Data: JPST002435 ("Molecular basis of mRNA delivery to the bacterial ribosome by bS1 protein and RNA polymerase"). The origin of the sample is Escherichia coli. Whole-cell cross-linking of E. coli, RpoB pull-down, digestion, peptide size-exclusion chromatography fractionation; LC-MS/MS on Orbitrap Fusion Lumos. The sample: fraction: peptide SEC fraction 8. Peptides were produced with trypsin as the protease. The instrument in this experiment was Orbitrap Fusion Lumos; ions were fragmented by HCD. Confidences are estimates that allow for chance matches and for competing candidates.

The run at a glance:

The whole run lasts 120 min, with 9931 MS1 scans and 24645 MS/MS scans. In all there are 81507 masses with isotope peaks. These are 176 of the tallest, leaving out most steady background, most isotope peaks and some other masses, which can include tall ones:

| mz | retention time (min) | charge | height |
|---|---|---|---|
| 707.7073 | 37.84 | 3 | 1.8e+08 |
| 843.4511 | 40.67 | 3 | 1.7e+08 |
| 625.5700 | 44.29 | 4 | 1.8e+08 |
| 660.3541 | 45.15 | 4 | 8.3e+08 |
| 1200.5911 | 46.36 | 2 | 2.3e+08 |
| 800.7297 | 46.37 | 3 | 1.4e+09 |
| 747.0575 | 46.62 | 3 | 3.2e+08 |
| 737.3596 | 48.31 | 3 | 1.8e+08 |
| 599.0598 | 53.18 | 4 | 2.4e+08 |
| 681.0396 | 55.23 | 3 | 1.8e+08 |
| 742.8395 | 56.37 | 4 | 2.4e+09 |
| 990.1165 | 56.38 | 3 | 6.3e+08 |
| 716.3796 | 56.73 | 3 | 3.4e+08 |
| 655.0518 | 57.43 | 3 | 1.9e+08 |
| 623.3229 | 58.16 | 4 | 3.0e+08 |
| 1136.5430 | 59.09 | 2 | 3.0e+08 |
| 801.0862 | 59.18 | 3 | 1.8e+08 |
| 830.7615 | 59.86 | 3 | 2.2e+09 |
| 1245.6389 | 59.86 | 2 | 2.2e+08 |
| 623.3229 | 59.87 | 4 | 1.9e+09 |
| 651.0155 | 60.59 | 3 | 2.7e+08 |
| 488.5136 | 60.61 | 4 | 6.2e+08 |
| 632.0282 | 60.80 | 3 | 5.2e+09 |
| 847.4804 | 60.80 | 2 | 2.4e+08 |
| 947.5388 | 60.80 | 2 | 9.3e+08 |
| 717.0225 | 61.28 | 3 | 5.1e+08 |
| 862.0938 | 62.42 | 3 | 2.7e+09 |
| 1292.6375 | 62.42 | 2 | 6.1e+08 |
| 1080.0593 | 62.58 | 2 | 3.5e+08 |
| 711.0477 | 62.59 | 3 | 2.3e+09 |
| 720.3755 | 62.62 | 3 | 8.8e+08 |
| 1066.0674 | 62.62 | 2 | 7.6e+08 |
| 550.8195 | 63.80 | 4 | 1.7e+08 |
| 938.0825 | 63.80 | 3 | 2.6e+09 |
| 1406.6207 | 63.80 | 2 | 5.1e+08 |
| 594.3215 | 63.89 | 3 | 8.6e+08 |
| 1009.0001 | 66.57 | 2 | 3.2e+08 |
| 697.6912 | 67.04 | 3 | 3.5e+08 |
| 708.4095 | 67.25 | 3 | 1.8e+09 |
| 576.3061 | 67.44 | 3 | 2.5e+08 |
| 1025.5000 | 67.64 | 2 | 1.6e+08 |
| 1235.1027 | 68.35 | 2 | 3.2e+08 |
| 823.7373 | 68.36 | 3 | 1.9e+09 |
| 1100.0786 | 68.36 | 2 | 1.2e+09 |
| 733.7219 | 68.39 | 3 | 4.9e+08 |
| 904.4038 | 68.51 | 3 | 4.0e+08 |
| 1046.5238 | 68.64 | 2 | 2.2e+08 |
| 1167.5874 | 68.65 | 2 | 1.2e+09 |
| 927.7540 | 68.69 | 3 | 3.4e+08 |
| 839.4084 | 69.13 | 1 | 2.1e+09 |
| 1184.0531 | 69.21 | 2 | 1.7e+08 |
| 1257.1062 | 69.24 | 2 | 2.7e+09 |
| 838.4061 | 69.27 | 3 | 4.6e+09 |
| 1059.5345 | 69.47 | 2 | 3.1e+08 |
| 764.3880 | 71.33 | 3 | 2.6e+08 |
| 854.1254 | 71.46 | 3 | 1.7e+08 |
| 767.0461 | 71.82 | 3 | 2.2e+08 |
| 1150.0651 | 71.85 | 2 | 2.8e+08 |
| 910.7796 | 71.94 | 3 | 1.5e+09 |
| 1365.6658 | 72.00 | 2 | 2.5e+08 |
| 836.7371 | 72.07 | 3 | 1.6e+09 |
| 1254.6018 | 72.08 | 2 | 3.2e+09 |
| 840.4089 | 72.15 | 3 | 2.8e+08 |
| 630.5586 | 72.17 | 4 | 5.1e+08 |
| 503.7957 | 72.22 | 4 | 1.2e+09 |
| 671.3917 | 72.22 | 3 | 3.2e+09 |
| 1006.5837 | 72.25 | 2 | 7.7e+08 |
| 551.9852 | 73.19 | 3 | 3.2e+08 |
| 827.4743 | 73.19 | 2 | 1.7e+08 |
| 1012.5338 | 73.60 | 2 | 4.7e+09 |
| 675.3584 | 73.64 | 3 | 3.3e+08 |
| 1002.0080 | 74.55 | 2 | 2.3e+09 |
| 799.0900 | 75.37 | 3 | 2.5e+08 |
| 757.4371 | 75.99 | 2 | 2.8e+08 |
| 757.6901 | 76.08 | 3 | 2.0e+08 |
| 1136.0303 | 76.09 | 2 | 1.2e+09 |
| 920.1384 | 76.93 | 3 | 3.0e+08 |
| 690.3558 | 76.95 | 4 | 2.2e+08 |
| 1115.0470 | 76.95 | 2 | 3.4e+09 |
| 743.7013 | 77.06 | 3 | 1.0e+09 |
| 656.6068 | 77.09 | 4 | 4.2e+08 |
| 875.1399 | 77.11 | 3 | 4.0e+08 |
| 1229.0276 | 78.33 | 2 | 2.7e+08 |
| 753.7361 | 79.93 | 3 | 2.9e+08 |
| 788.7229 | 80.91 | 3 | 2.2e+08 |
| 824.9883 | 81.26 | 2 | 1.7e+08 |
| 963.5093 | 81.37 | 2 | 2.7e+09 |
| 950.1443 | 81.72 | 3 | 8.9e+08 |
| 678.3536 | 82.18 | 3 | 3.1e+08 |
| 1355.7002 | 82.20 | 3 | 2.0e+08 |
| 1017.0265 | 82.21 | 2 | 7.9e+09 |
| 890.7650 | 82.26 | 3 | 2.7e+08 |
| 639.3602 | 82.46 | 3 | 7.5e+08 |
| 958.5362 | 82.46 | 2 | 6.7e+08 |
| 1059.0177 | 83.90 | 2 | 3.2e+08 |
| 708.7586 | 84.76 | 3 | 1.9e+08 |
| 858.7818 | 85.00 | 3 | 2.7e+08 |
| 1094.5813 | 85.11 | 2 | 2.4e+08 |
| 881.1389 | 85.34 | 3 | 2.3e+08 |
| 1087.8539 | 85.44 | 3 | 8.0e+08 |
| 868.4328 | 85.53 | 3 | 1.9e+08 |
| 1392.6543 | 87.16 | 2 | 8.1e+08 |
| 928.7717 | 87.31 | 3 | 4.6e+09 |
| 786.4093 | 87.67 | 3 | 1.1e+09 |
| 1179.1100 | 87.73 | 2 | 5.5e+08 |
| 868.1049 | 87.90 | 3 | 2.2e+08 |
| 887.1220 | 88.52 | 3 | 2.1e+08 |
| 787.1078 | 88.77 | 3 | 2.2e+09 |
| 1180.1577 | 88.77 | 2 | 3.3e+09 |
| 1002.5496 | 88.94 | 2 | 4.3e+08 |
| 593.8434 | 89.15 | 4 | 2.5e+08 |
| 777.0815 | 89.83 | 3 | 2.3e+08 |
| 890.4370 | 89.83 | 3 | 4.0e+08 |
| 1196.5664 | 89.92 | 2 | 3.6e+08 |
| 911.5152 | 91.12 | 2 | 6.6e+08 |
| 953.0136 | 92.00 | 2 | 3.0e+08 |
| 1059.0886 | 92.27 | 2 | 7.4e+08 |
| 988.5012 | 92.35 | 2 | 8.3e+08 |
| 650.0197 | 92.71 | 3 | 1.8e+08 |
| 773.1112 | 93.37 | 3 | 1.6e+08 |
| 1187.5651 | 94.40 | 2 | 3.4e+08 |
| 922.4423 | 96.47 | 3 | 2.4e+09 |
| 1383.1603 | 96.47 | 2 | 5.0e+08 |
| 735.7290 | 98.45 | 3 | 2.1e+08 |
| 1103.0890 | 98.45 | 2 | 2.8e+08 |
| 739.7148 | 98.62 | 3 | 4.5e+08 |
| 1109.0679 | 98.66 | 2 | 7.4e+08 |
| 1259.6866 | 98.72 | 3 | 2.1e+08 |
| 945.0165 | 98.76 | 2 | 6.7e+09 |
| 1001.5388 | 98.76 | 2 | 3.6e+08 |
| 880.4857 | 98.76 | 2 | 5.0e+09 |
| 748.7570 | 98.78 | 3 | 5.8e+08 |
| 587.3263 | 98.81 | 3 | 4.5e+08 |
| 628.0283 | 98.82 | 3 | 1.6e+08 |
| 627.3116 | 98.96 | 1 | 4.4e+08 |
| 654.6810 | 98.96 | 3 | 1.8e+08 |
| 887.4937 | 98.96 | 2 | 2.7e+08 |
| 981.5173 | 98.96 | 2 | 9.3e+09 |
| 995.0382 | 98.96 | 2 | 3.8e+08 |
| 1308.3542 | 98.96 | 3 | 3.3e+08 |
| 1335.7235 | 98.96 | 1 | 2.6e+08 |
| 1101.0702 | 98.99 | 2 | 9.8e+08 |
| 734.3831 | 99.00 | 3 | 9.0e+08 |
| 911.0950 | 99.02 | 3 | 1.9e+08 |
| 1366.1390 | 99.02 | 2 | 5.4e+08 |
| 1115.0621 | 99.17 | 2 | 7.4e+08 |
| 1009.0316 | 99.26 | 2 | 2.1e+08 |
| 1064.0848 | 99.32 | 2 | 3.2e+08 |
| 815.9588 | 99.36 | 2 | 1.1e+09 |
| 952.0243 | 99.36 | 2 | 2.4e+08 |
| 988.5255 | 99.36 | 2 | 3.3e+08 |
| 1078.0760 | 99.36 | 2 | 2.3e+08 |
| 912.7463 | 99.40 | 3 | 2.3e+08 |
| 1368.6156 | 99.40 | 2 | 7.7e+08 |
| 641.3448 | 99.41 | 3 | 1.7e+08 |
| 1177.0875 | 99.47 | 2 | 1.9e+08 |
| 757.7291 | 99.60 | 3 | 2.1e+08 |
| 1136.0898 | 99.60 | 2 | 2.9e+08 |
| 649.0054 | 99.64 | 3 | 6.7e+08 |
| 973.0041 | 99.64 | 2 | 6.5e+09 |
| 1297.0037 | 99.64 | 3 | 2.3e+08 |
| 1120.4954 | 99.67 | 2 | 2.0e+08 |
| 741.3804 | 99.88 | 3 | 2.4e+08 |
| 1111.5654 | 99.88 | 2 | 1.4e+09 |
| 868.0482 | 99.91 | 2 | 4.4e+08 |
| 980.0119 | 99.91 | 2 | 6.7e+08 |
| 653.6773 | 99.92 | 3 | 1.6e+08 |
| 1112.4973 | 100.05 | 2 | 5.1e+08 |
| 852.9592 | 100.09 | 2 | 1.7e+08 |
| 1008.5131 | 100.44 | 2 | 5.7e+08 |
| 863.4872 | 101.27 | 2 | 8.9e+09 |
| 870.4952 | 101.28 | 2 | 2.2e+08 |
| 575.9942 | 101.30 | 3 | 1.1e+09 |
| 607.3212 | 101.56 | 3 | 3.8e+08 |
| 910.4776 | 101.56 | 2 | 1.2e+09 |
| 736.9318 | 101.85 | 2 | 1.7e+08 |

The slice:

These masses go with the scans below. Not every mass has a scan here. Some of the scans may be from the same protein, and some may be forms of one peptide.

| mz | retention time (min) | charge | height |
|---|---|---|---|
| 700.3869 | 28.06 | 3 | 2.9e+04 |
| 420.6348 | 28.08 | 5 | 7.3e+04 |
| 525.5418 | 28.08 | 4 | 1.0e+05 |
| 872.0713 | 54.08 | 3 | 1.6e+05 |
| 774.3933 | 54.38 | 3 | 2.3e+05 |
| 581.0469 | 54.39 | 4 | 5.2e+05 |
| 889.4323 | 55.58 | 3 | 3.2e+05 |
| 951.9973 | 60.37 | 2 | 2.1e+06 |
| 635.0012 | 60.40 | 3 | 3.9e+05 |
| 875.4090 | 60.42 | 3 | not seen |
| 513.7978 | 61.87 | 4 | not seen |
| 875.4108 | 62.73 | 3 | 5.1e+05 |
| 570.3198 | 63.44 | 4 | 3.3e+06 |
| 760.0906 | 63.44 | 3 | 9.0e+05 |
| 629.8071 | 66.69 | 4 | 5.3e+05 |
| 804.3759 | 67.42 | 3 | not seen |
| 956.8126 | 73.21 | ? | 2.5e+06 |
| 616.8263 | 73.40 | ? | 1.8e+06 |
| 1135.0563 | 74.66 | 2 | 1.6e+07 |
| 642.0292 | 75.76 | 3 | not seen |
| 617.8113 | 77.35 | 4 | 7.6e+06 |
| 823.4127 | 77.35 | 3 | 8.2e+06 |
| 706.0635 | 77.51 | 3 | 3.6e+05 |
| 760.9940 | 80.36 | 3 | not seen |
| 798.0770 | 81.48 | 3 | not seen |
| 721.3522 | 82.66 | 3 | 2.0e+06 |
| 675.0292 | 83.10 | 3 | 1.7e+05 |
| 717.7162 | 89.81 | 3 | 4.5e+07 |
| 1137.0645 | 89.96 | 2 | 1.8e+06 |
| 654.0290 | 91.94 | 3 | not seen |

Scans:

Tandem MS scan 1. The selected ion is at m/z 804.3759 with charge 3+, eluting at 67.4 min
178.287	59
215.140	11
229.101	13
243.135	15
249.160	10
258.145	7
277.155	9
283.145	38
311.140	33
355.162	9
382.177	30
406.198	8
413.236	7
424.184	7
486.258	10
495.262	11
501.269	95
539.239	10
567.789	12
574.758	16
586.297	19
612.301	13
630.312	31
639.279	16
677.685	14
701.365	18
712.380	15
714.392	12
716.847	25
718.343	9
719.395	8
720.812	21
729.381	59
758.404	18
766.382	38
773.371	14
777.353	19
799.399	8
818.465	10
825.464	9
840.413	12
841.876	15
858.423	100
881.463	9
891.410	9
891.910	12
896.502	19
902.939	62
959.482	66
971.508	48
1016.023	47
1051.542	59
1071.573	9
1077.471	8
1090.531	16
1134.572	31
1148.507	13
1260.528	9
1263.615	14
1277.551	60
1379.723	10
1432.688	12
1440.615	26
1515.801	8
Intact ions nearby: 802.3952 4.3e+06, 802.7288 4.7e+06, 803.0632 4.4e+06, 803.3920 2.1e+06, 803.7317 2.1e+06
Best candidate: ELAFEQMNNAEYIEVEPEQK, confident, 98%
Marked peaks:
858.423	y(7)
501.269	y(4)
1277.551	b(11)
729.381	y(6)
971.508	y(8)
630.312	y(5)
1134.572	y(9)
1440.615	b(12)
243.135	b(2)
1263.615	y(10)
612.301	y(5)-H2O
1148.507	b(10)
840.413	y(7)-H2O
567.789	y(9)(2+)
215.140	a(2)
486.258	y(8)(2+)
249.160	int YI-CO
1260.528	b(11)-NH3
277.155	int YI
718.343	b(6)
355.162	int PEQ
1077.471	b(9)
406.198	int EYI
258.145	y(2)-NH3

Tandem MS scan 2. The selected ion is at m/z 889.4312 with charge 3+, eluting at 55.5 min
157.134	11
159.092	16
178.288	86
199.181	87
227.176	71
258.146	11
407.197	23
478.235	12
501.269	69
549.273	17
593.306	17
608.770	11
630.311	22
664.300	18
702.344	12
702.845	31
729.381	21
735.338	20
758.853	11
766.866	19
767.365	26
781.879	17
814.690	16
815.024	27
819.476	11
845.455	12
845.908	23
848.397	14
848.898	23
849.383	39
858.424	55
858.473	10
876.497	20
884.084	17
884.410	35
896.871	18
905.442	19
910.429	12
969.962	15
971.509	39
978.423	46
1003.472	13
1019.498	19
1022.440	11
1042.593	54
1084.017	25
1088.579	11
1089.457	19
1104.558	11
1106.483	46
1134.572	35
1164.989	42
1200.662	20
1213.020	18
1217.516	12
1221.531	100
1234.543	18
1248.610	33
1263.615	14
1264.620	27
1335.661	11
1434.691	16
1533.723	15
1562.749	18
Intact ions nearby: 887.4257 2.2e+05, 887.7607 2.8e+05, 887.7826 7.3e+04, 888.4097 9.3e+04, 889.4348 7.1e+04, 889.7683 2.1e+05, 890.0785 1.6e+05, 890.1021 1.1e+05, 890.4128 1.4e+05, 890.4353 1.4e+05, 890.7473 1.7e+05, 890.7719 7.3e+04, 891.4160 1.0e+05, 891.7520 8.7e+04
Relative to scan 1, the neutral mass is about 255.17 Da heavier. Recurring here: that scan's y(4), y(5), y(6), y(7), y(8), y(9) and y(10).
Best candidate: VRELAFEQMNNAEYIEVEPEQK, fairly confident, 90%
Marked peaks:
501.269	y(4)
858.424	y(7)
971.509	y(8)
1134.572	y(9)
767.365	b(13)(2+)+i
848.898	b(14)(2+)+i
630.311	y(5)
729.381	y(6)
766.866	b(13)(2+)
1562.749	y(13)
781.879	y(13)(2+)
848.397	b(14)(2+)
1263.615	y(10)
702.344	b(12)(2+)
845.455	b(7)
258.146	y(2)-NH3
1104.558	b(9)

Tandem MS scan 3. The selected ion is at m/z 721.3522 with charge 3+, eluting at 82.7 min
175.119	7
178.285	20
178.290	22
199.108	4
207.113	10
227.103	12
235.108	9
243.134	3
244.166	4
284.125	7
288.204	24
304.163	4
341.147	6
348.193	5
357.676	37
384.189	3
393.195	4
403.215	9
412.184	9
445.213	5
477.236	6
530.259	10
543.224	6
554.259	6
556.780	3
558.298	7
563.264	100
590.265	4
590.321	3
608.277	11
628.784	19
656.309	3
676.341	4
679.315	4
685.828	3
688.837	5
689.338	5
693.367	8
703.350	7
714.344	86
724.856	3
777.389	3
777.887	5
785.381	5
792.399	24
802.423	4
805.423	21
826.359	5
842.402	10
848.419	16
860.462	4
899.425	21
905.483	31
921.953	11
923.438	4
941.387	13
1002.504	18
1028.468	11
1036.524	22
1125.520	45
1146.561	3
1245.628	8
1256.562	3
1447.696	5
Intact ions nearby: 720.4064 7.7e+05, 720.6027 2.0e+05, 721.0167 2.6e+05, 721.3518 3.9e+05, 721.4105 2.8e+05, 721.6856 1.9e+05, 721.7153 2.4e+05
Best candidate: AYLEMLALMPEGGAPSPEER picked at isotope +1, confident, 99%
Marked peaks:
563.264	y(11)(2+)
714.344	y(6)
1125.520	y(11)
357.676	y(6)(2+)
905.483	b(8)
792.399	b(7)
1036.524	b(9)
899.425	y(9)
628.784	y(12)(2+)
227.103	int PE
1028.468	y(10)
608.277	b(5)
842.402	y(8)
207.113	a(2)
530.259	y(4)
235.108	b(2)
412.184	int PEGGA
175.119	y(1)
284.125	int PEG
703.350	b(6)-H2O
554.259	y(11)-H2O(2+)
477.236	b(4)
341.147	int PEGG
348.193	b(3)
777.887	y(15)(2+)+i
445.213	int EMLA
1447.696	b(14)
785.381	y(7)
199.108	int PE-CO
393.195	y(7)(2+)
304.163	y(2)
590.265	b(5)-H2O
1256.562	y(12)
777.389	y(15)(2+)
384.189	y(7)-H2O(2+)
243.134	int LE

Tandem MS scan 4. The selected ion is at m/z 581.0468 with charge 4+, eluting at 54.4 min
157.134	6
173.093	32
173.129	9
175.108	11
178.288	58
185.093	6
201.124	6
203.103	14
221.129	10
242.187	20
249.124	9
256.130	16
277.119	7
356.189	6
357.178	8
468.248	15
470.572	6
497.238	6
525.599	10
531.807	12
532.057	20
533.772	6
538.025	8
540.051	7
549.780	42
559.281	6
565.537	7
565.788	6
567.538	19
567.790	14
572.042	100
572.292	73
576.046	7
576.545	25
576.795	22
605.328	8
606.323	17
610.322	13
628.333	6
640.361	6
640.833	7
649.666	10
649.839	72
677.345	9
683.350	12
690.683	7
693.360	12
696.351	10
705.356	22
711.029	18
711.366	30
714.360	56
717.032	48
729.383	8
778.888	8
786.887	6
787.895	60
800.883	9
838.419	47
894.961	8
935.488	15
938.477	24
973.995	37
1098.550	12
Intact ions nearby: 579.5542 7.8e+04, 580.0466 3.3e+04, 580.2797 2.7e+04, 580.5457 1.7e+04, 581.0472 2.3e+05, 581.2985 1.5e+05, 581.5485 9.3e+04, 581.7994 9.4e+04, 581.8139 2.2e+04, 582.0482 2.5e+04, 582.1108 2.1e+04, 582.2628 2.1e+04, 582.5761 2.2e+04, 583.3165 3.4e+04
Best candidate: ATTTASLTFESLYGTHHGWLK, confident, 99%
Marked peaks:
649.839	y(11)(2+)
787.895	y(13)(2+)
714.360	y(12)(2+)
717.032	y(19)(3+)
838.419	y(14)(2+)
549.780	y(9)(2+)
973.995	y(17)(2+)
173.093	b(2)
576.545	precursor-H2O(4+)
938.477	y(16)(2+)
576.795	precursor-NH3(4+)
705.356	y(12)-H2O(2+)
242.187	y(2)-H2O
606.323	y(10)(2+)
256.130	b(3)-H2O
935.488	y(8)
468.248	y(8)(2+)
203.103	int TT
1098.550	y(9)
683.350	y(18)(3+)
175.108	int TT-CO
649.666	y(17)(3+)
525.599	y(13)(3+)
221.129	int TF-CO
173.129	int SL-CO
249.124	int TF
357.178	b(4)-H2O
894.961	y(15)(2+)
729.383	b(8)-H2O
778.888	y(13)-H2O(2+)
538.025	y(19)(4+)
277.119	int FE
640.833	y(11)-H2O(2+)
185.093	int TT-H2O
201.124	int SL
559.281	y(14)(3+)
640.361	y(5)
628.333	b(7)-H2O

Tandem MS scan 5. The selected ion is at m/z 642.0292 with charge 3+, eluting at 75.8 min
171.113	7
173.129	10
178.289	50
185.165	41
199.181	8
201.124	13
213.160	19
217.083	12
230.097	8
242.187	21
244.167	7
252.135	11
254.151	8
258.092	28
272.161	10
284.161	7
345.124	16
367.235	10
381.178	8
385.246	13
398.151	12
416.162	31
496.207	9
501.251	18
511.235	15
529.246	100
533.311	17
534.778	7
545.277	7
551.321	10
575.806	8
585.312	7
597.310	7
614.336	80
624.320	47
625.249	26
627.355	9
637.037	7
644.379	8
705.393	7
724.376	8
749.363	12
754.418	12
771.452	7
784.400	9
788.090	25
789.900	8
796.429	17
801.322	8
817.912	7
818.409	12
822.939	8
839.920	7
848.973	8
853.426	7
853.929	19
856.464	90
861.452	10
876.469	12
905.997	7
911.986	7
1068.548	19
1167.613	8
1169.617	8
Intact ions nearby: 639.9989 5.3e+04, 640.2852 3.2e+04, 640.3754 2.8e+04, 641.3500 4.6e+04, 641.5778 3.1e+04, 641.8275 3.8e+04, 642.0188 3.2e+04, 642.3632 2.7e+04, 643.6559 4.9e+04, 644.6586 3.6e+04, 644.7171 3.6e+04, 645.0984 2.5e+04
Best candidate: LVGFNLLVGGGLSIEHGNK, fairly confident, 90%
Marked peaks:
856.464	y(17)(2+)
185.165	a(2)
242.187	a(3)
213.160	b(2)
1068.548	y(11)
754.418	y(15)(2+)
784.400	y(7)
627.355	b(6)-NH3
644.379	b(6)
1167.613	y(12)
905.997	y(18)(2+)
534.778	y(11)(2+)

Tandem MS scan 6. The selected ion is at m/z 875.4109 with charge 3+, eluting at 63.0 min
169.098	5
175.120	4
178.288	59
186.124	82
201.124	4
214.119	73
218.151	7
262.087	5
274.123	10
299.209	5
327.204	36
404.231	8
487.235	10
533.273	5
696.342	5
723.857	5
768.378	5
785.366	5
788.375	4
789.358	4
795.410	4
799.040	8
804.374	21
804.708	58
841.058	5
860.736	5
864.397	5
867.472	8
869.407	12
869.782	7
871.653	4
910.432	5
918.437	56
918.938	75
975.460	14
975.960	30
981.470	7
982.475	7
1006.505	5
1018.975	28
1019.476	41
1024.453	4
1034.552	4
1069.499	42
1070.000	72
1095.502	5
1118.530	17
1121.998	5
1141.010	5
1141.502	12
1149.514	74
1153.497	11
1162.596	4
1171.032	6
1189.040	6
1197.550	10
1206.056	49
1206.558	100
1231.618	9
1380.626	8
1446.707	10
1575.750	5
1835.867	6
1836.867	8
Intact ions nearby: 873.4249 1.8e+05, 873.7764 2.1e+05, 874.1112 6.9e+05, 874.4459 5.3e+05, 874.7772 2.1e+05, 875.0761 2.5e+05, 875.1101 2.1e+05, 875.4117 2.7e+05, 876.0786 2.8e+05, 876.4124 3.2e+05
Best candidate: NVLC(cam)TSNPYESQLHAE(me)AYEWAK, fairly confident, 85%; something unlisted, doubtful, 15%
Marked peaks:
1206.558	y(20)(2+)+i
186.124	a(2)
918.938	y(15)(2+)+i
1149.514	y(19)(2+)
214.119	b(2)
1070.000	y(18)(2+)+i
804.708	y(20)(3+)+i
918.437	y(15)(2+)
1206.056	y(20)(2+)
1069.499	y(18)(2+)
1019.476	y(17)(2+)+i
327.204	b(3)
975.960	y(16)(2+)+i
1018.975	y(17)(2+)
804.374	y(20)(3+)
1118.530	y(9)
975.460	y(16)(2+)
869.407	precursor-H2O(3+)
1141.502	y(19)-NH3(2+)+i
487.235	b(4)
274.123	int LC(cam)
1446.707	y(12)
1197.550	y(20)-NH3(2+)
1231.618	y(10)
404.231	y(3)
1836.867	y(15)+i
982.475	y(8)+i
218.151	y(2)
981.470	y(8)
1835.867	y(15)
262.087	int C(cam)T
1141.010	y(19)-NH3(2+)
696.342	y(5)
723.857	y(12)(2+)
299.209	a(3)
910.432	y(7)
1575.750	y(13)
533.273	y(4)
789.358	b(7)
201.124	y(2)-NH3
788.375	y(13)(2+)

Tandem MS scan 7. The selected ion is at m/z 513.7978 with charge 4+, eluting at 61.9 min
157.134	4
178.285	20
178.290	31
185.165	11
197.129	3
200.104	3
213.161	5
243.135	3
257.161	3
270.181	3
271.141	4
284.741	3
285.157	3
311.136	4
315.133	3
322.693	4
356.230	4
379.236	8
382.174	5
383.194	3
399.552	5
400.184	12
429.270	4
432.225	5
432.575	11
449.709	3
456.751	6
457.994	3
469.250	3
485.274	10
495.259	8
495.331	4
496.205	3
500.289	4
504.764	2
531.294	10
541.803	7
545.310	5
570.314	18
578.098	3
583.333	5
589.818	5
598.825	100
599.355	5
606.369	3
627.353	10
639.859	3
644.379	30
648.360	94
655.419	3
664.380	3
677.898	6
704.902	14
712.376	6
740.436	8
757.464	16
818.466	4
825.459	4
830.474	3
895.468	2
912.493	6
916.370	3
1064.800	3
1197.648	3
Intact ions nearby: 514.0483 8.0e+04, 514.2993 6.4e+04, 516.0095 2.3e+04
Compared with scan 5, the neutral mass is about 128.10 Da heavier. Shared peaks include that scan's b(2) and b(6). Shifted by that mass, divided by the ion's charge: scan 5's y(7) to 912.493 (y(8) here), y(11)(2+) to 598.825 (y(12)(2+) here), y(15)(2+) to 818.466 (y(16)(2+) here).
Best candidate: LVGFNLLVGGGLSIEHGNKK, confident, 99%
Marked peaks:
598.825	y(12)(2+)
648.360	y(13)(2+)
644.379	b(6)
570.314	y(11)(2+)
757.464	b(7)
704.902	y(14)(2+)
185.165	a(2)
432.575	y(13)(3+)
627.353	b(6)-NH3
531.294	b(5)
740.436	b(7)-NH3
541.803	y(10)(2+)
456.751	y(8)(2+)
712.376	y(6)
912.493	y(8)
583.333	y(5)
399.552	y(12)(3+)
589.818	y(12)-H2O(2+)
213.161	b(2)
432.225	int GFNL
271.141	int VGGG
818.466	y(16)(2+)
825.459	y(7)
243.135	int IE
270.181	b(3)
285.157	int GGGL
895.468	y(8)-NH3

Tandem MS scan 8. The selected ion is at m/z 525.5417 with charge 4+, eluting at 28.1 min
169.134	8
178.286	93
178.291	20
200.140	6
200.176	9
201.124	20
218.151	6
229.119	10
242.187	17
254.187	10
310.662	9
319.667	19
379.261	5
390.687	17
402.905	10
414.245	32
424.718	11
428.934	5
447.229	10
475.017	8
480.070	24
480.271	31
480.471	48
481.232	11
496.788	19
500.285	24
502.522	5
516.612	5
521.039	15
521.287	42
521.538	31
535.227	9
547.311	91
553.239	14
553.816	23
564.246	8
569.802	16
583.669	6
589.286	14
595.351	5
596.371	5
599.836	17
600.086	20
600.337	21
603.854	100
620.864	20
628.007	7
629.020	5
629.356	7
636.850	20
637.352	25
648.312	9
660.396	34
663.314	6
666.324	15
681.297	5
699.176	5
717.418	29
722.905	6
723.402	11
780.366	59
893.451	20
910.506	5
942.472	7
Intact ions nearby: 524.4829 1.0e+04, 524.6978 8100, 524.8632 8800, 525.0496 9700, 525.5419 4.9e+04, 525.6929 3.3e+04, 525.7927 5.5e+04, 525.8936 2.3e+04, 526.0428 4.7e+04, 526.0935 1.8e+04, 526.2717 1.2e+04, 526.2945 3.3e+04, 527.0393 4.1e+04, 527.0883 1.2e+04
Best candidate: VDHGGSINILTSHRPSPLAK, fairly confident, 90%
Marked peaks:
603.854	y(11)(2+)
547.311	y(10)(2+)
780.366	b(8)
521.287	precursor-NH3(4+)
660.396	y(12)(2+)
521.538	precursor-NH3(4+)+i
717.418	y(13)(2+)
201.124	y(2)-NH3
893.451	b(9)
496.788	y(9)(2+)
390.687	b(8)(2+)
521.039	precursor-H2O(4+)
666.324	b(7)
553.239	b(6)
402.905	y(11)(3+)
447.229	b(9)(2+)
535.227	b(6)-H2O
648.312	b(7)-H2O
629.356	y(18)(3+)+i
628.007	b(18)(3+)
200.140	y(2)-H2O
218.151	y(2)
629.020	y(18)(3+)
595.351	y(6)-NH3

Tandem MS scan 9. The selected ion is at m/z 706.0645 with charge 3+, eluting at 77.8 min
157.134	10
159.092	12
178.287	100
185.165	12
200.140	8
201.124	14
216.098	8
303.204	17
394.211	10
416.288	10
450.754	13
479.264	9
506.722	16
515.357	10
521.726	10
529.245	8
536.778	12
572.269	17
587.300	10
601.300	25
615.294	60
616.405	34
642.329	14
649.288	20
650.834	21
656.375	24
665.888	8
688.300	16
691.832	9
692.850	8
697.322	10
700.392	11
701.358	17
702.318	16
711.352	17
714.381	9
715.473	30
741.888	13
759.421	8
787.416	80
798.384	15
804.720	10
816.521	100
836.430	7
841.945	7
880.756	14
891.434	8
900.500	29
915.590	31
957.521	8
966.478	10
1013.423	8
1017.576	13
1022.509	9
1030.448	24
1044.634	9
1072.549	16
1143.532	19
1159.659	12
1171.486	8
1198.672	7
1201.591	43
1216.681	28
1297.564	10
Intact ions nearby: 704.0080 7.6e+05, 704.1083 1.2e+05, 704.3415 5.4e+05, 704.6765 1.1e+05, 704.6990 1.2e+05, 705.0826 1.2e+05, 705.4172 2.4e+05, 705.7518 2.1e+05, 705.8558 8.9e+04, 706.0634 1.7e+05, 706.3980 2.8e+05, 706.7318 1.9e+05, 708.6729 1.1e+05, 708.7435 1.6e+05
Best candidate: RVGETLMIGDEVTVTVLGVK, confident, 99%
Marked peaks:
816.521	y(8)
787.416	b(7)
1201.591	b(11)
616.405	y(6)
915.590	y(9)
715.473	y(7)
900.500	b(8)
1216.681	y(12)
601.300	b(11)(2+)
656.375	b(6)
650.834	b(12)(2+)
303.204	y(3)
701.358	b(13)(2+)
1072.549	b(10)
201.124	int VT
741.888	b(14)-H2O(2+)
450.754	b(8)(2+)
536.778	b(10)(2+)
1159.659	y(11)
700.392	precursor-NH3(3+)
394.211	b(7)(2+)
416.288	y(4)
515.357	y(5)
1044.634	y(10)
479.264	b(9)(2+)
692.850	b(13)-NH3(2+)
957.521	b(9)
759.421	a(7)
1198.672	y(12)-H2O
841.945	b(16)-H2O(2+)

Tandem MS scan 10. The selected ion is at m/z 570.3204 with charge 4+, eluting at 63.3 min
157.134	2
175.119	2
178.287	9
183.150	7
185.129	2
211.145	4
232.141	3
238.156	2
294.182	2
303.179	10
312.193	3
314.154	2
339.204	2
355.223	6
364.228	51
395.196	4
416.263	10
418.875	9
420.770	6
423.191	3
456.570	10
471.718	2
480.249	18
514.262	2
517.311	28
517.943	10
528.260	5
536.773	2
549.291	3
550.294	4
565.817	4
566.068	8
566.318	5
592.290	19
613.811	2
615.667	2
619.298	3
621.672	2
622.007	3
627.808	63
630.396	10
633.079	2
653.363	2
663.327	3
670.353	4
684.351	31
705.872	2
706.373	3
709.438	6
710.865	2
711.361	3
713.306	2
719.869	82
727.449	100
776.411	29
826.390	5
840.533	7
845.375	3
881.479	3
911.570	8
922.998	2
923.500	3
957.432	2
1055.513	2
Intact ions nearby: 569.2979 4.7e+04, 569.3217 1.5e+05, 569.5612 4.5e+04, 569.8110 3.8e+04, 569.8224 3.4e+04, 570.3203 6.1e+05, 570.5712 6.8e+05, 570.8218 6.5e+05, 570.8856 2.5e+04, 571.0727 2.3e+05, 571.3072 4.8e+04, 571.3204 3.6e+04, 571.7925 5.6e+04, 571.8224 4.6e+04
Best candidate: KGFHNC(cam)TPIQALALPLTLAGR, confident, 99%
Marked peaks:
727.449	y(7)
719.869	b(13)(2+)
627.808	b(11)(2+)
364.228	y(7)(2+)
684.351	b(12)(2+)
776.411	b(14)(2+)
517.311	y(5)
592.290	b(10)(2+)
480.249	b(13)(3+)
416.263	y(4)
517.943	b(14)(3+)
303.179	y(3)
630.396	y(6)
456.570	b(12)(3+)
418.875	b(11)(3+)
566.068	precursor-NH3(4+)
911.570	y(9)
840.533	y(8)
183.150	int PI-CO
355.223	y(7)-H2O(2+)
420.770	y(8)(2+)
709.438	y(7)-H2O
566.318	precursor-NH3(4+)+i
528.260	b(9)(2+)
211.145	int PI
565.817	precursor-H2O(4+)
395.196	b(10)(3+)
550.294	b(15)(3+)
845.375	b(7)
622.007	b(17)(3+)+i
619.298	b(11)-NH3(2+)
232.141	y(2)
881.479	b(16)(2+)
312.193	int TPI
711.361	b(13)-NH3(2+)
923.500	b(17)-H2O(2+)+i
423.191	b(7)(2+)
471.718	b(8)(2+)
1055.513	b(9)
922.998	b(17)-H2O(2+)
710.865	b(13)-H2O(2+)
294.182	int TPI-H2O
185.129	int AL
339.204	int PIQ
621.672	b(17)(3+)
175.119	y(1)
157.134	int AL-CO

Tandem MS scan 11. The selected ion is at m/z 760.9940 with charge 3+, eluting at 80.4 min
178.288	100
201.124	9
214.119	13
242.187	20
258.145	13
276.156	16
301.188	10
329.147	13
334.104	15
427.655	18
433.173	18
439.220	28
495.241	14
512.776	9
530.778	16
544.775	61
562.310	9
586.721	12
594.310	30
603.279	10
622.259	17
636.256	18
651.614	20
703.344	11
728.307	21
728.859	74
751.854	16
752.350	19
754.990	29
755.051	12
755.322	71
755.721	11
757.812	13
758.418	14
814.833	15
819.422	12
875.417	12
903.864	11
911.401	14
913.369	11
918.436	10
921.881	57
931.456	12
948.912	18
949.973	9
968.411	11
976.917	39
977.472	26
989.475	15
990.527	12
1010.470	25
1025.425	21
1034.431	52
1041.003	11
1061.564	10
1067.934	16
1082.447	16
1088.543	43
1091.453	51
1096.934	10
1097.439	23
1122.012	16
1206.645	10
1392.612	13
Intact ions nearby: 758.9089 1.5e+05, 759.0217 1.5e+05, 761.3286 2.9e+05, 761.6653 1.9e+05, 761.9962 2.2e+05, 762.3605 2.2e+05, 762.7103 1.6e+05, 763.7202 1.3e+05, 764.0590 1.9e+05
Best candidate: no peptide assigned

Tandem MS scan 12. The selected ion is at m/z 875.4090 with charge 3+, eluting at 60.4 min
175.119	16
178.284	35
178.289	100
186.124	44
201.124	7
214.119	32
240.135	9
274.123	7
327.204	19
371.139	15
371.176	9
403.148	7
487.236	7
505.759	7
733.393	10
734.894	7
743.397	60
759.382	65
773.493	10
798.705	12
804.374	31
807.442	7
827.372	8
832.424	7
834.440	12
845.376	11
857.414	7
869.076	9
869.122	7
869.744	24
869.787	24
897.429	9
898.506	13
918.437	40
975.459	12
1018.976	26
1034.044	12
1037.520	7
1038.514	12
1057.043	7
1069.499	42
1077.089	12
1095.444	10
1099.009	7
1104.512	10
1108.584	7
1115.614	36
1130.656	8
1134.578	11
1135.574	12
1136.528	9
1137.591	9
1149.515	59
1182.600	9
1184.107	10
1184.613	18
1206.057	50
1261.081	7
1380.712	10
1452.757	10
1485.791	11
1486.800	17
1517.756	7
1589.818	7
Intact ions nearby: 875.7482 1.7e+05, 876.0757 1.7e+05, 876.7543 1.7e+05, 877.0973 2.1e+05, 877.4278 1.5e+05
Best candidate: NVLC(cam)TSNPYE(me)SQLHAEAYEWAK, doubtful, 30%; something unlisted, leaning, 70%
Marked peaks:
1149.515	y(19)(2+)
1206.057	y(20)(2+)
186.124	a(2)
1069.499	y(18)(2+)
918.437	y(15)(2+)
214.119	b(2)
804.374	y(20)(3+)
1018.976	y(17)(2+)
869.744	precursor-NH3(3+)
327.204	b(3)
975.459	y(16)(2+)
1104.512	y(9)
201.124	y(2)-NH3
487.236	b(4)

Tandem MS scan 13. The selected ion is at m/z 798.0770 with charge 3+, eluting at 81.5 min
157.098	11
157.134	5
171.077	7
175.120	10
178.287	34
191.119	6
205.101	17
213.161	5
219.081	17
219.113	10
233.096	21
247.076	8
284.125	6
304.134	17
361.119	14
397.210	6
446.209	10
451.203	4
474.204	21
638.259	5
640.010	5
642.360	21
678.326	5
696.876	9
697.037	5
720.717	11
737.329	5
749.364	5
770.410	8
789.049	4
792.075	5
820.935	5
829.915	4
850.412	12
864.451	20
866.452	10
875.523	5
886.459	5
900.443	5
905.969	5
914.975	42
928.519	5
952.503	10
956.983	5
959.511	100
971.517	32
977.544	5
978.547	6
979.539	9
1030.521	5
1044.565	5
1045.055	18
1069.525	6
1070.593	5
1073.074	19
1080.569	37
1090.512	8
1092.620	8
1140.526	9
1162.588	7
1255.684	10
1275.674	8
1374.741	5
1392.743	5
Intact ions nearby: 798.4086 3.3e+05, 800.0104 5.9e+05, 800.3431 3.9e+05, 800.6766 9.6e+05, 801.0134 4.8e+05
Best candidate: TMAFLTSTFHYLLSHPAIADR, confident, 99%
Marked peaks:
914.975	y(16)(2+)
1080.569	y(19)(2+)
971.517	y(17)(2+)
233.096	b(2)
642.360	y(6)
864.451	y(15)(2+)
1045.055	y(18)(2+)
304.134	b(3)
205.101	a(2)
720.717	y(19)(3+)
866.452	y(8)
1255.684	y(11)
175.120	y(1)
219.113	int AF
979.539	y(9)
696.876	y(12)(2+)
1092.620	y(10)
770.410	y(13)(2+)
191.119	int AF-CO
1392.743	y(12)
820.935	y(14)(2+)
1374.741	y(12)-H2O
697.037	y(18)(3+)
792.075	precursor-H2O(3+)
905.969	y(16)-H2O(2+)
451.203	b(4)

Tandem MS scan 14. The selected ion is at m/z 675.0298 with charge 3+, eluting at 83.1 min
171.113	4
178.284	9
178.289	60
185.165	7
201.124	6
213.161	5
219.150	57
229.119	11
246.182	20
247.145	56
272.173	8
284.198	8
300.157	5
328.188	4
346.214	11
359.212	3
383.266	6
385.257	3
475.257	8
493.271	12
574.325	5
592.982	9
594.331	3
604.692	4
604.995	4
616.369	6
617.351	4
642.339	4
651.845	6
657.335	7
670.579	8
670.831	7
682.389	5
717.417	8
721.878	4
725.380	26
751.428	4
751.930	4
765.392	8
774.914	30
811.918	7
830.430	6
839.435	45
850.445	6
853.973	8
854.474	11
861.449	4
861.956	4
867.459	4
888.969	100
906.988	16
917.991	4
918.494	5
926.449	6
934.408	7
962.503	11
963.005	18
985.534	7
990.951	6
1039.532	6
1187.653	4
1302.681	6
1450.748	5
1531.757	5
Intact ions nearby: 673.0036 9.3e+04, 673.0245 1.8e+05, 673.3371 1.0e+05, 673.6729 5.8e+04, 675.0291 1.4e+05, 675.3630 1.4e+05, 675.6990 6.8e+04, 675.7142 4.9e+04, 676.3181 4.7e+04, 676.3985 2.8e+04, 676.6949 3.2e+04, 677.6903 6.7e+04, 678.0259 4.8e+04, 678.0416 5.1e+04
Best candidate: VFVEVFDEEALKLE(me)DVK, tentative, 55%; VFVEVFDEEALKLED(me)VK, doubtful, 25%; something unlisted, doubtful, 20%
The peaks do not settle the modification site.
Marked peaks (first sequence):
888.969	y(15)(2+)
219.150	a(2)
247.145	b(2)
839.435	y(14)(2+)
774.914	y(13)(2+)
725.380	y(12)(2+)
246.182	y(2)
963.005	y(16)(2+)+i
962.503	y(16)(2+)
229.119	int VE
346.214	b(3)
592.982	y(15)(3+)
475.257	b(4)
830.430	y(14)-H2O(2+)
201.124	int VE-CO
651.845	y(11)(2+)
1302.681	y(11)
574.325	b(5)
328.188	int VEV
1187.653	y(10)
617.351	y(5)
594.331	y(10)(2+)

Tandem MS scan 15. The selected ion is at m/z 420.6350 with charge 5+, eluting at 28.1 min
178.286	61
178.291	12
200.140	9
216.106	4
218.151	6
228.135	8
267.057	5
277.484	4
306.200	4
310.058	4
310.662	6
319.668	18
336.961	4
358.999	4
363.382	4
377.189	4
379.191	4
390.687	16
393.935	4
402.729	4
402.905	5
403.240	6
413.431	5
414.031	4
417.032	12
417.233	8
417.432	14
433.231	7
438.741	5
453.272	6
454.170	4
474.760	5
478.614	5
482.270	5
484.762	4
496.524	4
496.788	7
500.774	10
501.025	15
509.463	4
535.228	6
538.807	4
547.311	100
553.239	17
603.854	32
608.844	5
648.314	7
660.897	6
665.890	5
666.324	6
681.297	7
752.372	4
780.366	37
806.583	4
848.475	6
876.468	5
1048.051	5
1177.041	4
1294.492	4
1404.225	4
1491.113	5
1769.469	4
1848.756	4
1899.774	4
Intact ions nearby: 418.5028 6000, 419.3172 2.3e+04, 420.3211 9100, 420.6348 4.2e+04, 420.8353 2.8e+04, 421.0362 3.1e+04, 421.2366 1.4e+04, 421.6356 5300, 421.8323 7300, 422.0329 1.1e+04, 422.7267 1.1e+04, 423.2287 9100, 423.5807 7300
Same neutral mass as scan 8, at another charge and at about the same time. Shared peaks include scan 8's b(7), b(8), b(8)(2+), y(2), y(9)(2+), y(10)(2+), y(11)(2+) and y(11)(3+).
Best candidate: VDHGGSINILTSHRPSPLAK, fairly confident, 90%
Marked peaks:
547.311	y(10)(2+)
780.366	b(8)
603.854	y(11)(2+)
553.239	b(6)
390.687	b(8)(2+)
417.432	precursor-NH3(5+)+i
417.032	precursor-H2O(5+)
200.140	y(2)-H2O
228.135	int IN
417.233	precursor-NH3(5+)
496.788	y(9)(2+)
648.314	b(7)-H2O
218.151	y(2)
403.240	y(11)(3+)+i
453.272	y(8)(2+)
666.324	b(7)
535.228	b(6)-H2O
402.905	y(11)(3+)
478.614	y(13)(3+)
752.372	a(8)

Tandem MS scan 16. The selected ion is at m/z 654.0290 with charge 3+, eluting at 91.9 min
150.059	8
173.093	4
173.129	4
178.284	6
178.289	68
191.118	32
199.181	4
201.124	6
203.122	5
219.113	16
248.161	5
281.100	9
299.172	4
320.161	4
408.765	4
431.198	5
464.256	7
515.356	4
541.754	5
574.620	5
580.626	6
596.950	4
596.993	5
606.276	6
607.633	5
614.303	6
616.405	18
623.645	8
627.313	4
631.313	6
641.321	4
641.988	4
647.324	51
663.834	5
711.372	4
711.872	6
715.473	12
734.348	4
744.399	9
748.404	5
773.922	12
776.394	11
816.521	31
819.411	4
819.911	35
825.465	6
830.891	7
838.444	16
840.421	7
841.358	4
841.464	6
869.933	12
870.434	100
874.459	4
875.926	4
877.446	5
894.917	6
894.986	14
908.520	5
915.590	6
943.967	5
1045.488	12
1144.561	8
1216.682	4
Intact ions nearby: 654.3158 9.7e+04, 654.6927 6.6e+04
Compared with scan 9, this peptide measures about 156.11 Da lighter. Shared peaks include that scan's y(5), y(6), y(7), y(8), y(9) and y(12). Moved by the same mass: scan 9's b(7) to 631.313 (b(6) here), b(8) to 744.399 (b(7) here), b(11) to 1045.488 (b(10) here).
Best candidate: VGETLMIGDEVTVTVLGVK, fairly confident, 90%
Marked peaks:
816.521	y(8)
616.405	y(6)
1045.488	b(10)
715.473	y(7)
744.399	b(7)
1144.561	b(11)
631.313	b(6)
915.590	y(9)
408.765	y(8)(2+)
515.356	y(5)
1216.682	y(12)

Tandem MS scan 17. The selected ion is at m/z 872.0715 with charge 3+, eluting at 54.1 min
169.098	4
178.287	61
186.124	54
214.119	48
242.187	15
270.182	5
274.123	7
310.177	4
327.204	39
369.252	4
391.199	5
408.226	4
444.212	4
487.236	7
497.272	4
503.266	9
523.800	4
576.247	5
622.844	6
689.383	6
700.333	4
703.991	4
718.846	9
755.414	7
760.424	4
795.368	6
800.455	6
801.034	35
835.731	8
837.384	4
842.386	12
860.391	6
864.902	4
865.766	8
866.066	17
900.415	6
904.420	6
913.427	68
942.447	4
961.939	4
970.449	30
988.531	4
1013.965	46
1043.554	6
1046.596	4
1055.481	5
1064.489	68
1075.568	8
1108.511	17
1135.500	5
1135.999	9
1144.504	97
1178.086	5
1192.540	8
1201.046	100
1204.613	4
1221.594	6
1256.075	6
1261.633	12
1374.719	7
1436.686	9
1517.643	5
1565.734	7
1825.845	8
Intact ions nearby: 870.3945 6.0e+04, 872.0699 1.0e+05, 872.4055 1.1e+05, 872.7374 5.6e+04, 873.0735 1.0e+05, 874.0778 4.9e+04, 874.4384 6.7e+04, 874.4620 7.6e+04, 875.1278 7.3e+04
Against scan 6, this peptide measures about 10.02 Da lighter. The peaks in common include scan 6's b(2), b(3) and b(4). Moved by the same mass, divided by the ion's charge: scan 6's y(7) to 900.415, y(9) to 1108.511, y(10) to 1221.594, y(12) to 1436.686, y(12)(2+) to 718.846.
Best candidate: NVLC(cam)TSNPYESQLHAEAYEW(kyn)AK, fairly confident, 90%
Marked peaks:
1201.046	y(20)(2+)
1144.504	y(19)(2+)
913.427	y(15)(2+)
1064.489	y(18)(2+)
186.124	a(2)
214.119	b(2)
1013.965	y(17)(2+)
327.204	b(3)
801.034	y(20)(3+)
970.449	y(16)(2+)
1108.511	y(9)
866.066	precursor-H2O(3+)
1135.999	y(19)-NH3(2+)
1436.686	y(12)
718.846	y(12)(2+)
1192.540	y(20)-NH3(2+)
1825.845	y(15)
274.123	int LC(cam)
487.236	b(4)
1565.734	y(13)
1221.594	y(10)
904.420	y(15)-H2O(2+)
900.415	y(7)
1055.481	y(18)-H2O(2+)
391.199	y(3)-NH3
1135.500	y(19)-H2O(2+)
864.902	y(14)(2+)
310.177	b(3)-NH3
961.939	y(16)-NH3(2+)
700.333	y(5)
408.226	y(3)

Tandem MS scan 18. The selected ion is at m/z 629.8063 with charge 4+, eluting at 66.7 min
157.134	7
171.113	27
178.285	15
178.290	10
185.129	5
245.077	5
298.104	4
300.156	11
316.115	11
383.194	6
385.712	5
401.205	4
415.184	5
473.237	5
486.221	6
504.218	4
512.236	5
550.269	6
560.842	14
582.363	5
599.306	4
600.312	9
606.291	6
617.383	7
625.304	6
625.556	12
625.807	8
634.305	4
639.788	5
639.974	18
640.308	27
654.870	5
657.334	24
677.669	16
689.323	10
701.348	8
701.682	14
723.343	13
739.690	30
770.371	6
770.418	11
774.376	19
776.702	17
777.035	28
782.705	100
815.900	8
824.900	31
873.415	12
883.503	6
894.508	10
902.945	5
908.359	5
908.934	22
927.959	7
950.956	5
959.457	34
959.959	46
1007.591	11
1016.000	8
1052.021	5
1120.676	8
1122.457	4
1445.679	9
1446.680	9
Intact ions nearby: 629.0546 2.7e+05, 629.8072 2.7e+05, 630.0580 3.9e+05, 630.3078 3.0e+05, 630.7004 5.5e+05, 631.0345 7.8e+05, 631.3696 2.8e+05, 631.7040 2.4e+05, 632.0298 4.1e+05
Best candidate: GIEDALTADGKPLLDVW(diox)M(ox)SHGDK, leaning, 80%; something unlisted, doubtful, 20%
Marked peaks:
782.705	y(21)(3+)
959.959	y(17)(2+)+i
959.457	y(17)(2+)
739.690	y(20)(3+)
171.113	b(2)
640.308	y(17)(3+)+i
908.934	y(16)(2+)
639.974	y(17)(3+)
677.669	y(18)(3+)
701.682	y(19)(3+)+i
723.343	y(12)(2+)
625.556	precursor-NH3(4+)
873.415	y(15)(2+)
316.115	int EDA
300.156	b(3)
1446.680	y(12)+i
1445.679	y(12)
625.807	precursor-NH3(4+)+i
701.348	y(19)(3+)
815.900	y(14)(2+)
1016.000	y(18)(2+)
157.134	int AL-CO
486.221	b(5)
606.291	y(16)(3+)
625.304	precursor-H2O(4+)
245.077	int ED
415.184	b(4)
185.129	int AL
908.359	y(7)
504.218	y(8)(2+)
401.205	int DALT
599.306	b(6)
298.104	int EDA-H2O
1122.457	y(9)

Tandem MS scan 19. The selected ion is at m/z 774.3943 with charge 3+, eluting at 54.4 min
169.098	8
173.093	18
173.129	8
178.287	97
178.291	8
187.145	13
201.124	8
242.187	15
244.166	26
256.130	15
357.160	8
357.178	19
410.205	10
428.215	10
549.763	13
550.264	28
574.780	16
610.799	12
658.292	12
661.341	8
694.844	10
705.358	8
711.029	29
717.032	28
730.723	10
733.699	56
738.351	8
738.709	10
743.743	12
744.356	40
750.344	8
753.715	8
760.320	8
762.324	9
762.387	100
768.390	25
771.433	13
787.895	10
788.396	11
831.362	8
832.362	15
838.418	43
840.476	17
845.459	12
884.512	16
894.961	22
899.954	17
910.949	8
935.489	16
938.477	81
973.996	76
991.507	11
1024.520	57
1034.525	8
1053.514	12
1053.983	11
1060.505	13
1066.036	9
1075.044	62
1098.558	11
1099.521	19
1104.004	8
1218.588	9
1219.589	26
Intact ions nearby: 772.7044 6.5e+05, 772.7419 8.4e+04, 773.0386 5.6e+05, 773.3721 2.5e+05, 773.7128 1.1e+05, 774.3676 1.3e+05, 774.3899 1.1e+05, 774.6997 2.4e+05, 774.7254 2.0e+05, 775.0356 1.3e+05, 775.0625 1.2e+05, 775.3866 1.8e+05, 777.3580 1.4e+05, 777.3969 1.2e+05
Same neutral mass as scan 4, at another charge and at about the same time. Shared peaks include that scan's y(8), y(9), y(13)(2+), y(14)(2+), y(15)(2+), y(16)(2+), y(17)(2+) and y(19)(3+).
Best candidate: ATTTASLTFESLYGTHHGWLK, fairly confident, 90%
Marked peaks:
938.477	y(16)(2+)
973.996	y(17)(2+)
1075.044	y(19)(2+)
1024.520	y(18)(2+)
838.418	y(14)(2+)
717.032	y(19)(3+)
768.390	precursor-H2O(3+)
894.961	y(15)(2+)
357.178	b(4)-H2O
173.093	b(2)
935.489	y(8)
242.187	y(2)-H2O
256.130	b(3)-H2O
788.396	y(13)(2+)+i
1098.558	y(9)
787.895	y(13)(2+)
428.215	b(5)-H2O
1066.036	y(19)-H2O(2+)
705.358	y(12)-H2O(2+)

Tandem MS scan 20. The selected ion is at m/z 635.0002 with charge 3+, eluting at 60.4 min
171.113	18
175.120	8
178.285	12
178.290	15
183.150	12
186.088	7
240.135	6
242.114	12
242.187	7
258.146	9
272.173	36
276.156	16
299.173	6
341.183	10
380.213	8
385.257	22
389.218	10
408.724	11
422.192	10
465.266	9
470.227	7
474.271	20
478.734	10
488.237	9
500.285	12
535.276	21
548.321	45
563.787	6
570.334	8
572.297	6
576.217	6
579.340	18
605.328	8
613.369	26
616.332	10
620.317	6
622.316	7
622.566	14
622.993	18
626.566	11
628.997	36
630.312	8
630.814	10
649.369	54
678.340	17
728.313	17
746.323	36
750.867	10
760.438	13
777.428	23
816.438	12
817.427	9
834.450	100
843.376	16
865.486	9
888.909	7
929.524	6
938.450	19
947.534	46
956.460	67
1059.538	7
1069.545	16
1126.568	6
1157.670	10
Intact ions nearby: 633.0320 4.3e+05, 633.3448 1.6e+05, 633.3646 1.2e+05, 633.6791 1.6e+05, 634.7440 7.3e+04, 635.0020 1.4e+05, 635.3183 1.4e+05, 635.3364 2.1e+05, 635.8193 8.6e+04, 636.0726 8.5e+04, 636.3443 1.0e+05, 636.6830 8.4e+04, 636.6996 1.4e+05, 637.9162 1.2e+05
Best candidate: VATTDEEPILGQTYLPR, confident, 99%
Marked peaks:
834.450	y(7)
956.460	b(9)
649.369	y(5)
947.534	y(8)
548.321	y(4)
628.997	precursor-H2O(3+)
272.173	y(2)
746.323	b(7)
777.428	y(6)
385.257	y(3)
474.271	y(8)(2+)
938.450	b(9)-H2O
579.340	y(10)(2+)
171.113	b(2)
728.313	b(7)-H2O
1069.545	b(10)
843.376	b(8)
816.438	y(7)-H2O
408.724	y(7)-H2O(2+)
1157.670	y(10)
389.218	y(6)(2+)
465.266	y(8)-H2O(2+)
817.427	y(7)-NH3
488.237	b(5)
175.120	y(1)
380.213	y(6)-H2O(2+)
570.334	y(10)-H2O(2+)
186.088	int GQ
470.227	b(5)-H2O
299.173	int LGQ
929.524	y(8)-H2O
1126.568	b(11)

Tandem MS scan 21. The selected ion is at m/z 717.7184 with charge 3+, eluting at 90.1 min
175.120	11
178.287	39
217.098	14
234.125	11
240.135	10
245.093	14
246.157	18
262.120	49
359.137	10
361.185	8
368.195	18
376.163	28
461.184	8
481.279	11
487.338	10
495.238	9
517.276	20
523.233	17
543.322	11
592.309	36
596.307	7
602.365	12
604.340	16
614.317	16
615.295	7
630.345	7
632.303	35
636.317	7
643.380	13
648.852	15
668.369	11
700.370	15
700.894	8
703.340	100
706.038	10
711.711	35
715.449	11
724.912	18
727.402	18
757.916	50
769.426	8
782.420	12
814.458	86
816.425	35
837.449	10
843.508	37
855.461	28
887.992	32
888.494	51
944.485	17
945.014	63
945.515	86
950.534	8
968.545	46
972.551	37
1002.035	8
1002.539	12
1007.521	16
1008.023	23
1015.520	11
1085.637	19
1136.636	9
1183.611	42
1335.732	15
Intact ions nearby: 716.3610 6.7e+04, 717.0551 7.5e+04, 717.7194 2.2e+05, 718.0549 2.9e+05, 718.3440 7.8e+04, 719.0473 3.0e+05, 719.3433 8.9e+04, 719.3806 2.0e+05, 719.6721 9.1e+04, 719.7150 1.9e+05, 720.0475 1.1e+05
Best candidate: TGGLADVIGALPAAQIADGVDAR, confident, 99%
Marked peaks:
703.340	y(7)
968.545	b(11)
1183.611	y(12)
592.309	y(12)(2+)
632.303	y(6)
816.425	y(8)
855.461	b(10)
517.276	y(5)
368.195	int PAAQ
727.402	b(8)
246.157	y(2)
944.485	y(9)
614.317	b(7)
1335.732	b(15)
648.852	y(13)(2+)
1015.520	y(10)
175.120	y(1)
481.279	int PAAQI
240.135	int PAA
837.449	b(10)-H2O
1136.636	b(13)
769.426	y(16)(2+)
361.185	y(3)
950.534	b(11)-H2O
596.307	b(7)-H2O
Likely also present: FNNFINDSLLEGAIDALKR, charge 3, m/z 717.38; its peaks: b(2) 262.120, b(3) 376.163, y(4) 487.338, b(4) 523.233, y(5) 602.365, b(5) 636.317, y(6) 715.449, y(8) 843.508, y(9) 972.551, y(10) 1085.637

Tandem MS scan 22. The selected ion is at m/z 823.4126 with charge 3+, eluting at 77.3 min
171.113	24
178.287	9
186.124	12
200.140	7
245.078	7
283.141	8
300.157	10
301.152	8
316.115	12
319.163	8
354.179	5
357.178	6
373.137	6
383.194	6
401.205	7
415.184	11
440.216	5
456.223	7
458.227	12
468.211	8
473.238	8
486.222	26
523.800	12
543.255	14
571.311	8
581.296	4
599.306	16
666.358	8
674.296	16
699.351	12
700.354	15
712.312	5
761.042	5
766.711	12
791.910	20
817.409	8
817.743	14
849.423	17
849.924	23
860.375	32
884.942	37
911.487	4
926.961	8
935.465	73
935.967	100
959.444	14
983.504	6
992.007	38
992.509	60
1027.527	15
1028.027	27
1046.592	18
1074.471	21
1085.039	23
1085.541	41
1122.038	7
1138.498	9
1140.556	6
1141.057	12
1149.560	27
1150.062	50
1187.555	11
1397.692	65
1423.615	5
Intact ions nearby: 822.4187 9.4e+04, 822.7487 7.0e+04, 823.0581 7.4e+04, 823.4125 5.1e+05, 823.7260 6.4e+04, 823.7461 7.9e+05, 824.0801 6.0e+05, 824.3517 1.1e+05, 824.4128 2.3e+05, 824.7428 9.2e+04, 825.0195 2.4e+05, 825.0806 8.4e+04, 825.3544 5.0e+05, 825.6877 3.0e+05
Best candidate: GIEDALTADGKPLLDVWMSHGDK, confident, 99%
Marked peaks:
935.967	y(17)(2+)+i
935.465	y(17)(2+)
1397.692	y(12)
992.509	y(18)(2+)+i
1150.062	y(21)(2+)+i
1085.541	y(20)(2+)+i
992.007	y(18)(2+)
884.942	y(16)(2+)
860.375	y(7)
1028.027	y(19)(2+)+i
1149.560	y(21)(2+)
486.222	b(5)
171.113	b(2)
1085.039	y(20)(2+)
849.924	y(15)(2+)+i
1074.471	y(9)
791.910	y(14)(2+)
849.423	y(15)(2+)
674.296	y(6)
599.306	b(6)
700.354	b(7)
1027.527	y(19)(2+)
959.444	y(8)
543.255	y(5)
817.743	precursor-NH3(3+)
458.227	a(5)
186.124	int GK
316.115	int EDA
766.711	y(21)(3+)
1141.057	y(21)-NH3(2+)
699.351	y(12)(2+)
415.184	b(4)
1187.555	y(10)
300.157	b(3)
301.152	y(3)-H2O
817.409	precursor-H2O(3+)
571.311	a(6)
319.163	y(3)
468.211	b(5)-H2O
456.223	y(4)
401.205	int DALT
245.078	int ED
983.504	y(18)-NH3(2+)
1140.556	y(21)-H2O(2+)
581.296	b(6)-H2O

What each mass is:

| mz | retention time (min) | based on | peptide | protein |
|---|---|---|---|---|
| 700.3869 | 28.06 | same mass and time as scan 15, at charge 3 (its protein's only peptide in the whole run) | VDHGGSINILTSHRPSPLAK | ynfF (rests on one peptide) |
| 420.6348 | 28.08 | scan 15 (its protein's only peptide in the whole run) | VDHGGSINILTSHRPSPLAK | ynfF (rests on one peptide) |
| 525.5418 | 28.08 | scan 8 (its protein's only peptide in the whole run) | VDHGGSINILTSHRPSPLAK | ynfF (rests on one peptide) |
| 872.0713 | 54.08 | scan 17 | NVLC(cam)TSNPYESQLHAEAYEW(kyn)AK | cysI |
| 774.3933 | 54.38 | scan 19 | ATTTASLTFESLYGTHHGWLK | fecI |
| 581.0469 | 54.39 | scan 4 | ATTTASLTFESLYGTHHGWLK | fecI |
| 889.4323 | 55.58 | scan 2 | VRELAFEQMNNAEYIEVEPEQK | rhlB |
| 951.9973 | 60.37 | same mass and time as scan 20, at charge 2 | VATTDEEPILGQTYLPR | cysI |
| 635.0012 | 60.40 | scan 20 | VATTDEEPILGQTYLPR | cysI |
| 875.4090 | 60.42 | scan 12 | NVLC(cam)TSNPYE(me)SQLHAEAYEWAK (only a guess) | cysI, if the peptide is right |
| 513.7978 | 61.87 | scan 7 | LVGFNLLVGGGLSIEHGNKK | cysI |
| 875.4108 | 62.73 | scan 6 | NVLC(cam)TSNPYESQLHAE(me)AYEWAK | cysI |
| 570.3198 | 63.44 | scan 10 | KGFHNC(cam)TPIQALALPLTLAGR | rhlB |
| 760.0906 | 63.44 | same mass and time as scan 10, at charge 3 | KGFHNC(cam)TPIQALALPLTLAGR | rhlB |
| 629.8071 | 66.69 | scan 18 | GIEDALTADGKPLLDVW(diox)M(ox)SHGDK (uncertain) | guaA, if the peptide is right |
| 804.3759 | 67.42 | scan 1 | ELAFEQMNNAEYIEVEPEQK | rhlB |
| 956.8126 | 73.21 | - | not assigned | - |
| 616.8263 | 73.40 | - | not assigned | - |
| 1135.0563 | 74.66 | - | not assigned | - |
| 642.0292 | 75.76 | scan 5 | LVGFNLLVGGGLSIEHGNK | cysI |
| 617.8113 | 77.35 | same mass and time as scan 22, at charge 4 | GIEDALTADGKPLLDVWMSHGDK | guaA |
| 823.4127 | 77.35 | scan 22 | GIEDALTADGKPLLDVWMSHGDK | guaA |
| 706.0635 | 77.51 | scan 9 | RVGETLMIGDEVTVTVLGVK | csrA |
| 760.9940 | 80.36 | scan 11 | not assigned | - |
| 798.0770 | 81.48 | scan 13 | TMAFLTSTFHYLLSHPAIADR | rhlB |
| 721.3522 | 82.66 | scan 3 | AYLEMLALMPEGGAPSPEER picked at isotope +1 | fecI |
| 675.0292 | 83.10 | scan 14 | VFVEVFDEEALKLE(me)DVK (uncertain) | guaA, if the peptide is right |
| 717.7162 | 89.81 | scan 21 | TGGLADVIGALPAAQIADGVDAR | glgA |
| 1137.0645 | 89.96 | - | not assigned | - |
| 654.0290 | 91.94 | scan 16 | VGETLMIGDEVTVTVLGVK | csrA |

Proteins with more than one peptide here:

- Scans 1, 2, 10 and 13: 4 peptides of ATP-dependent RNA helicase RhlB (rhlB, P0A8J8). These scans cover residues 27-47, 60-80 and 205-226 of its 421 residues.
- Scans 3, 4 and 19: 2 peptides of Ferric citrate uptake sigma factor FecI (fecI, P23484). These scans cover residues 5-25 and 85-104 of its 173 residues.
- Scans 5, 6, 7, 17 and 20: 4 peptides of Sulfite reductase [NADPH] hemoprotein beta-component (cysI, Q8X7U2). These scans cover residues 154-175, 198-214 and 246-265 of its 570 residues. Scan 12 may belong here too.
- Scans 9 and 16: 2 peptides of Translational regulator CsrA (csrA, P69915). These scans cover residues 7-26 of its 61 residues.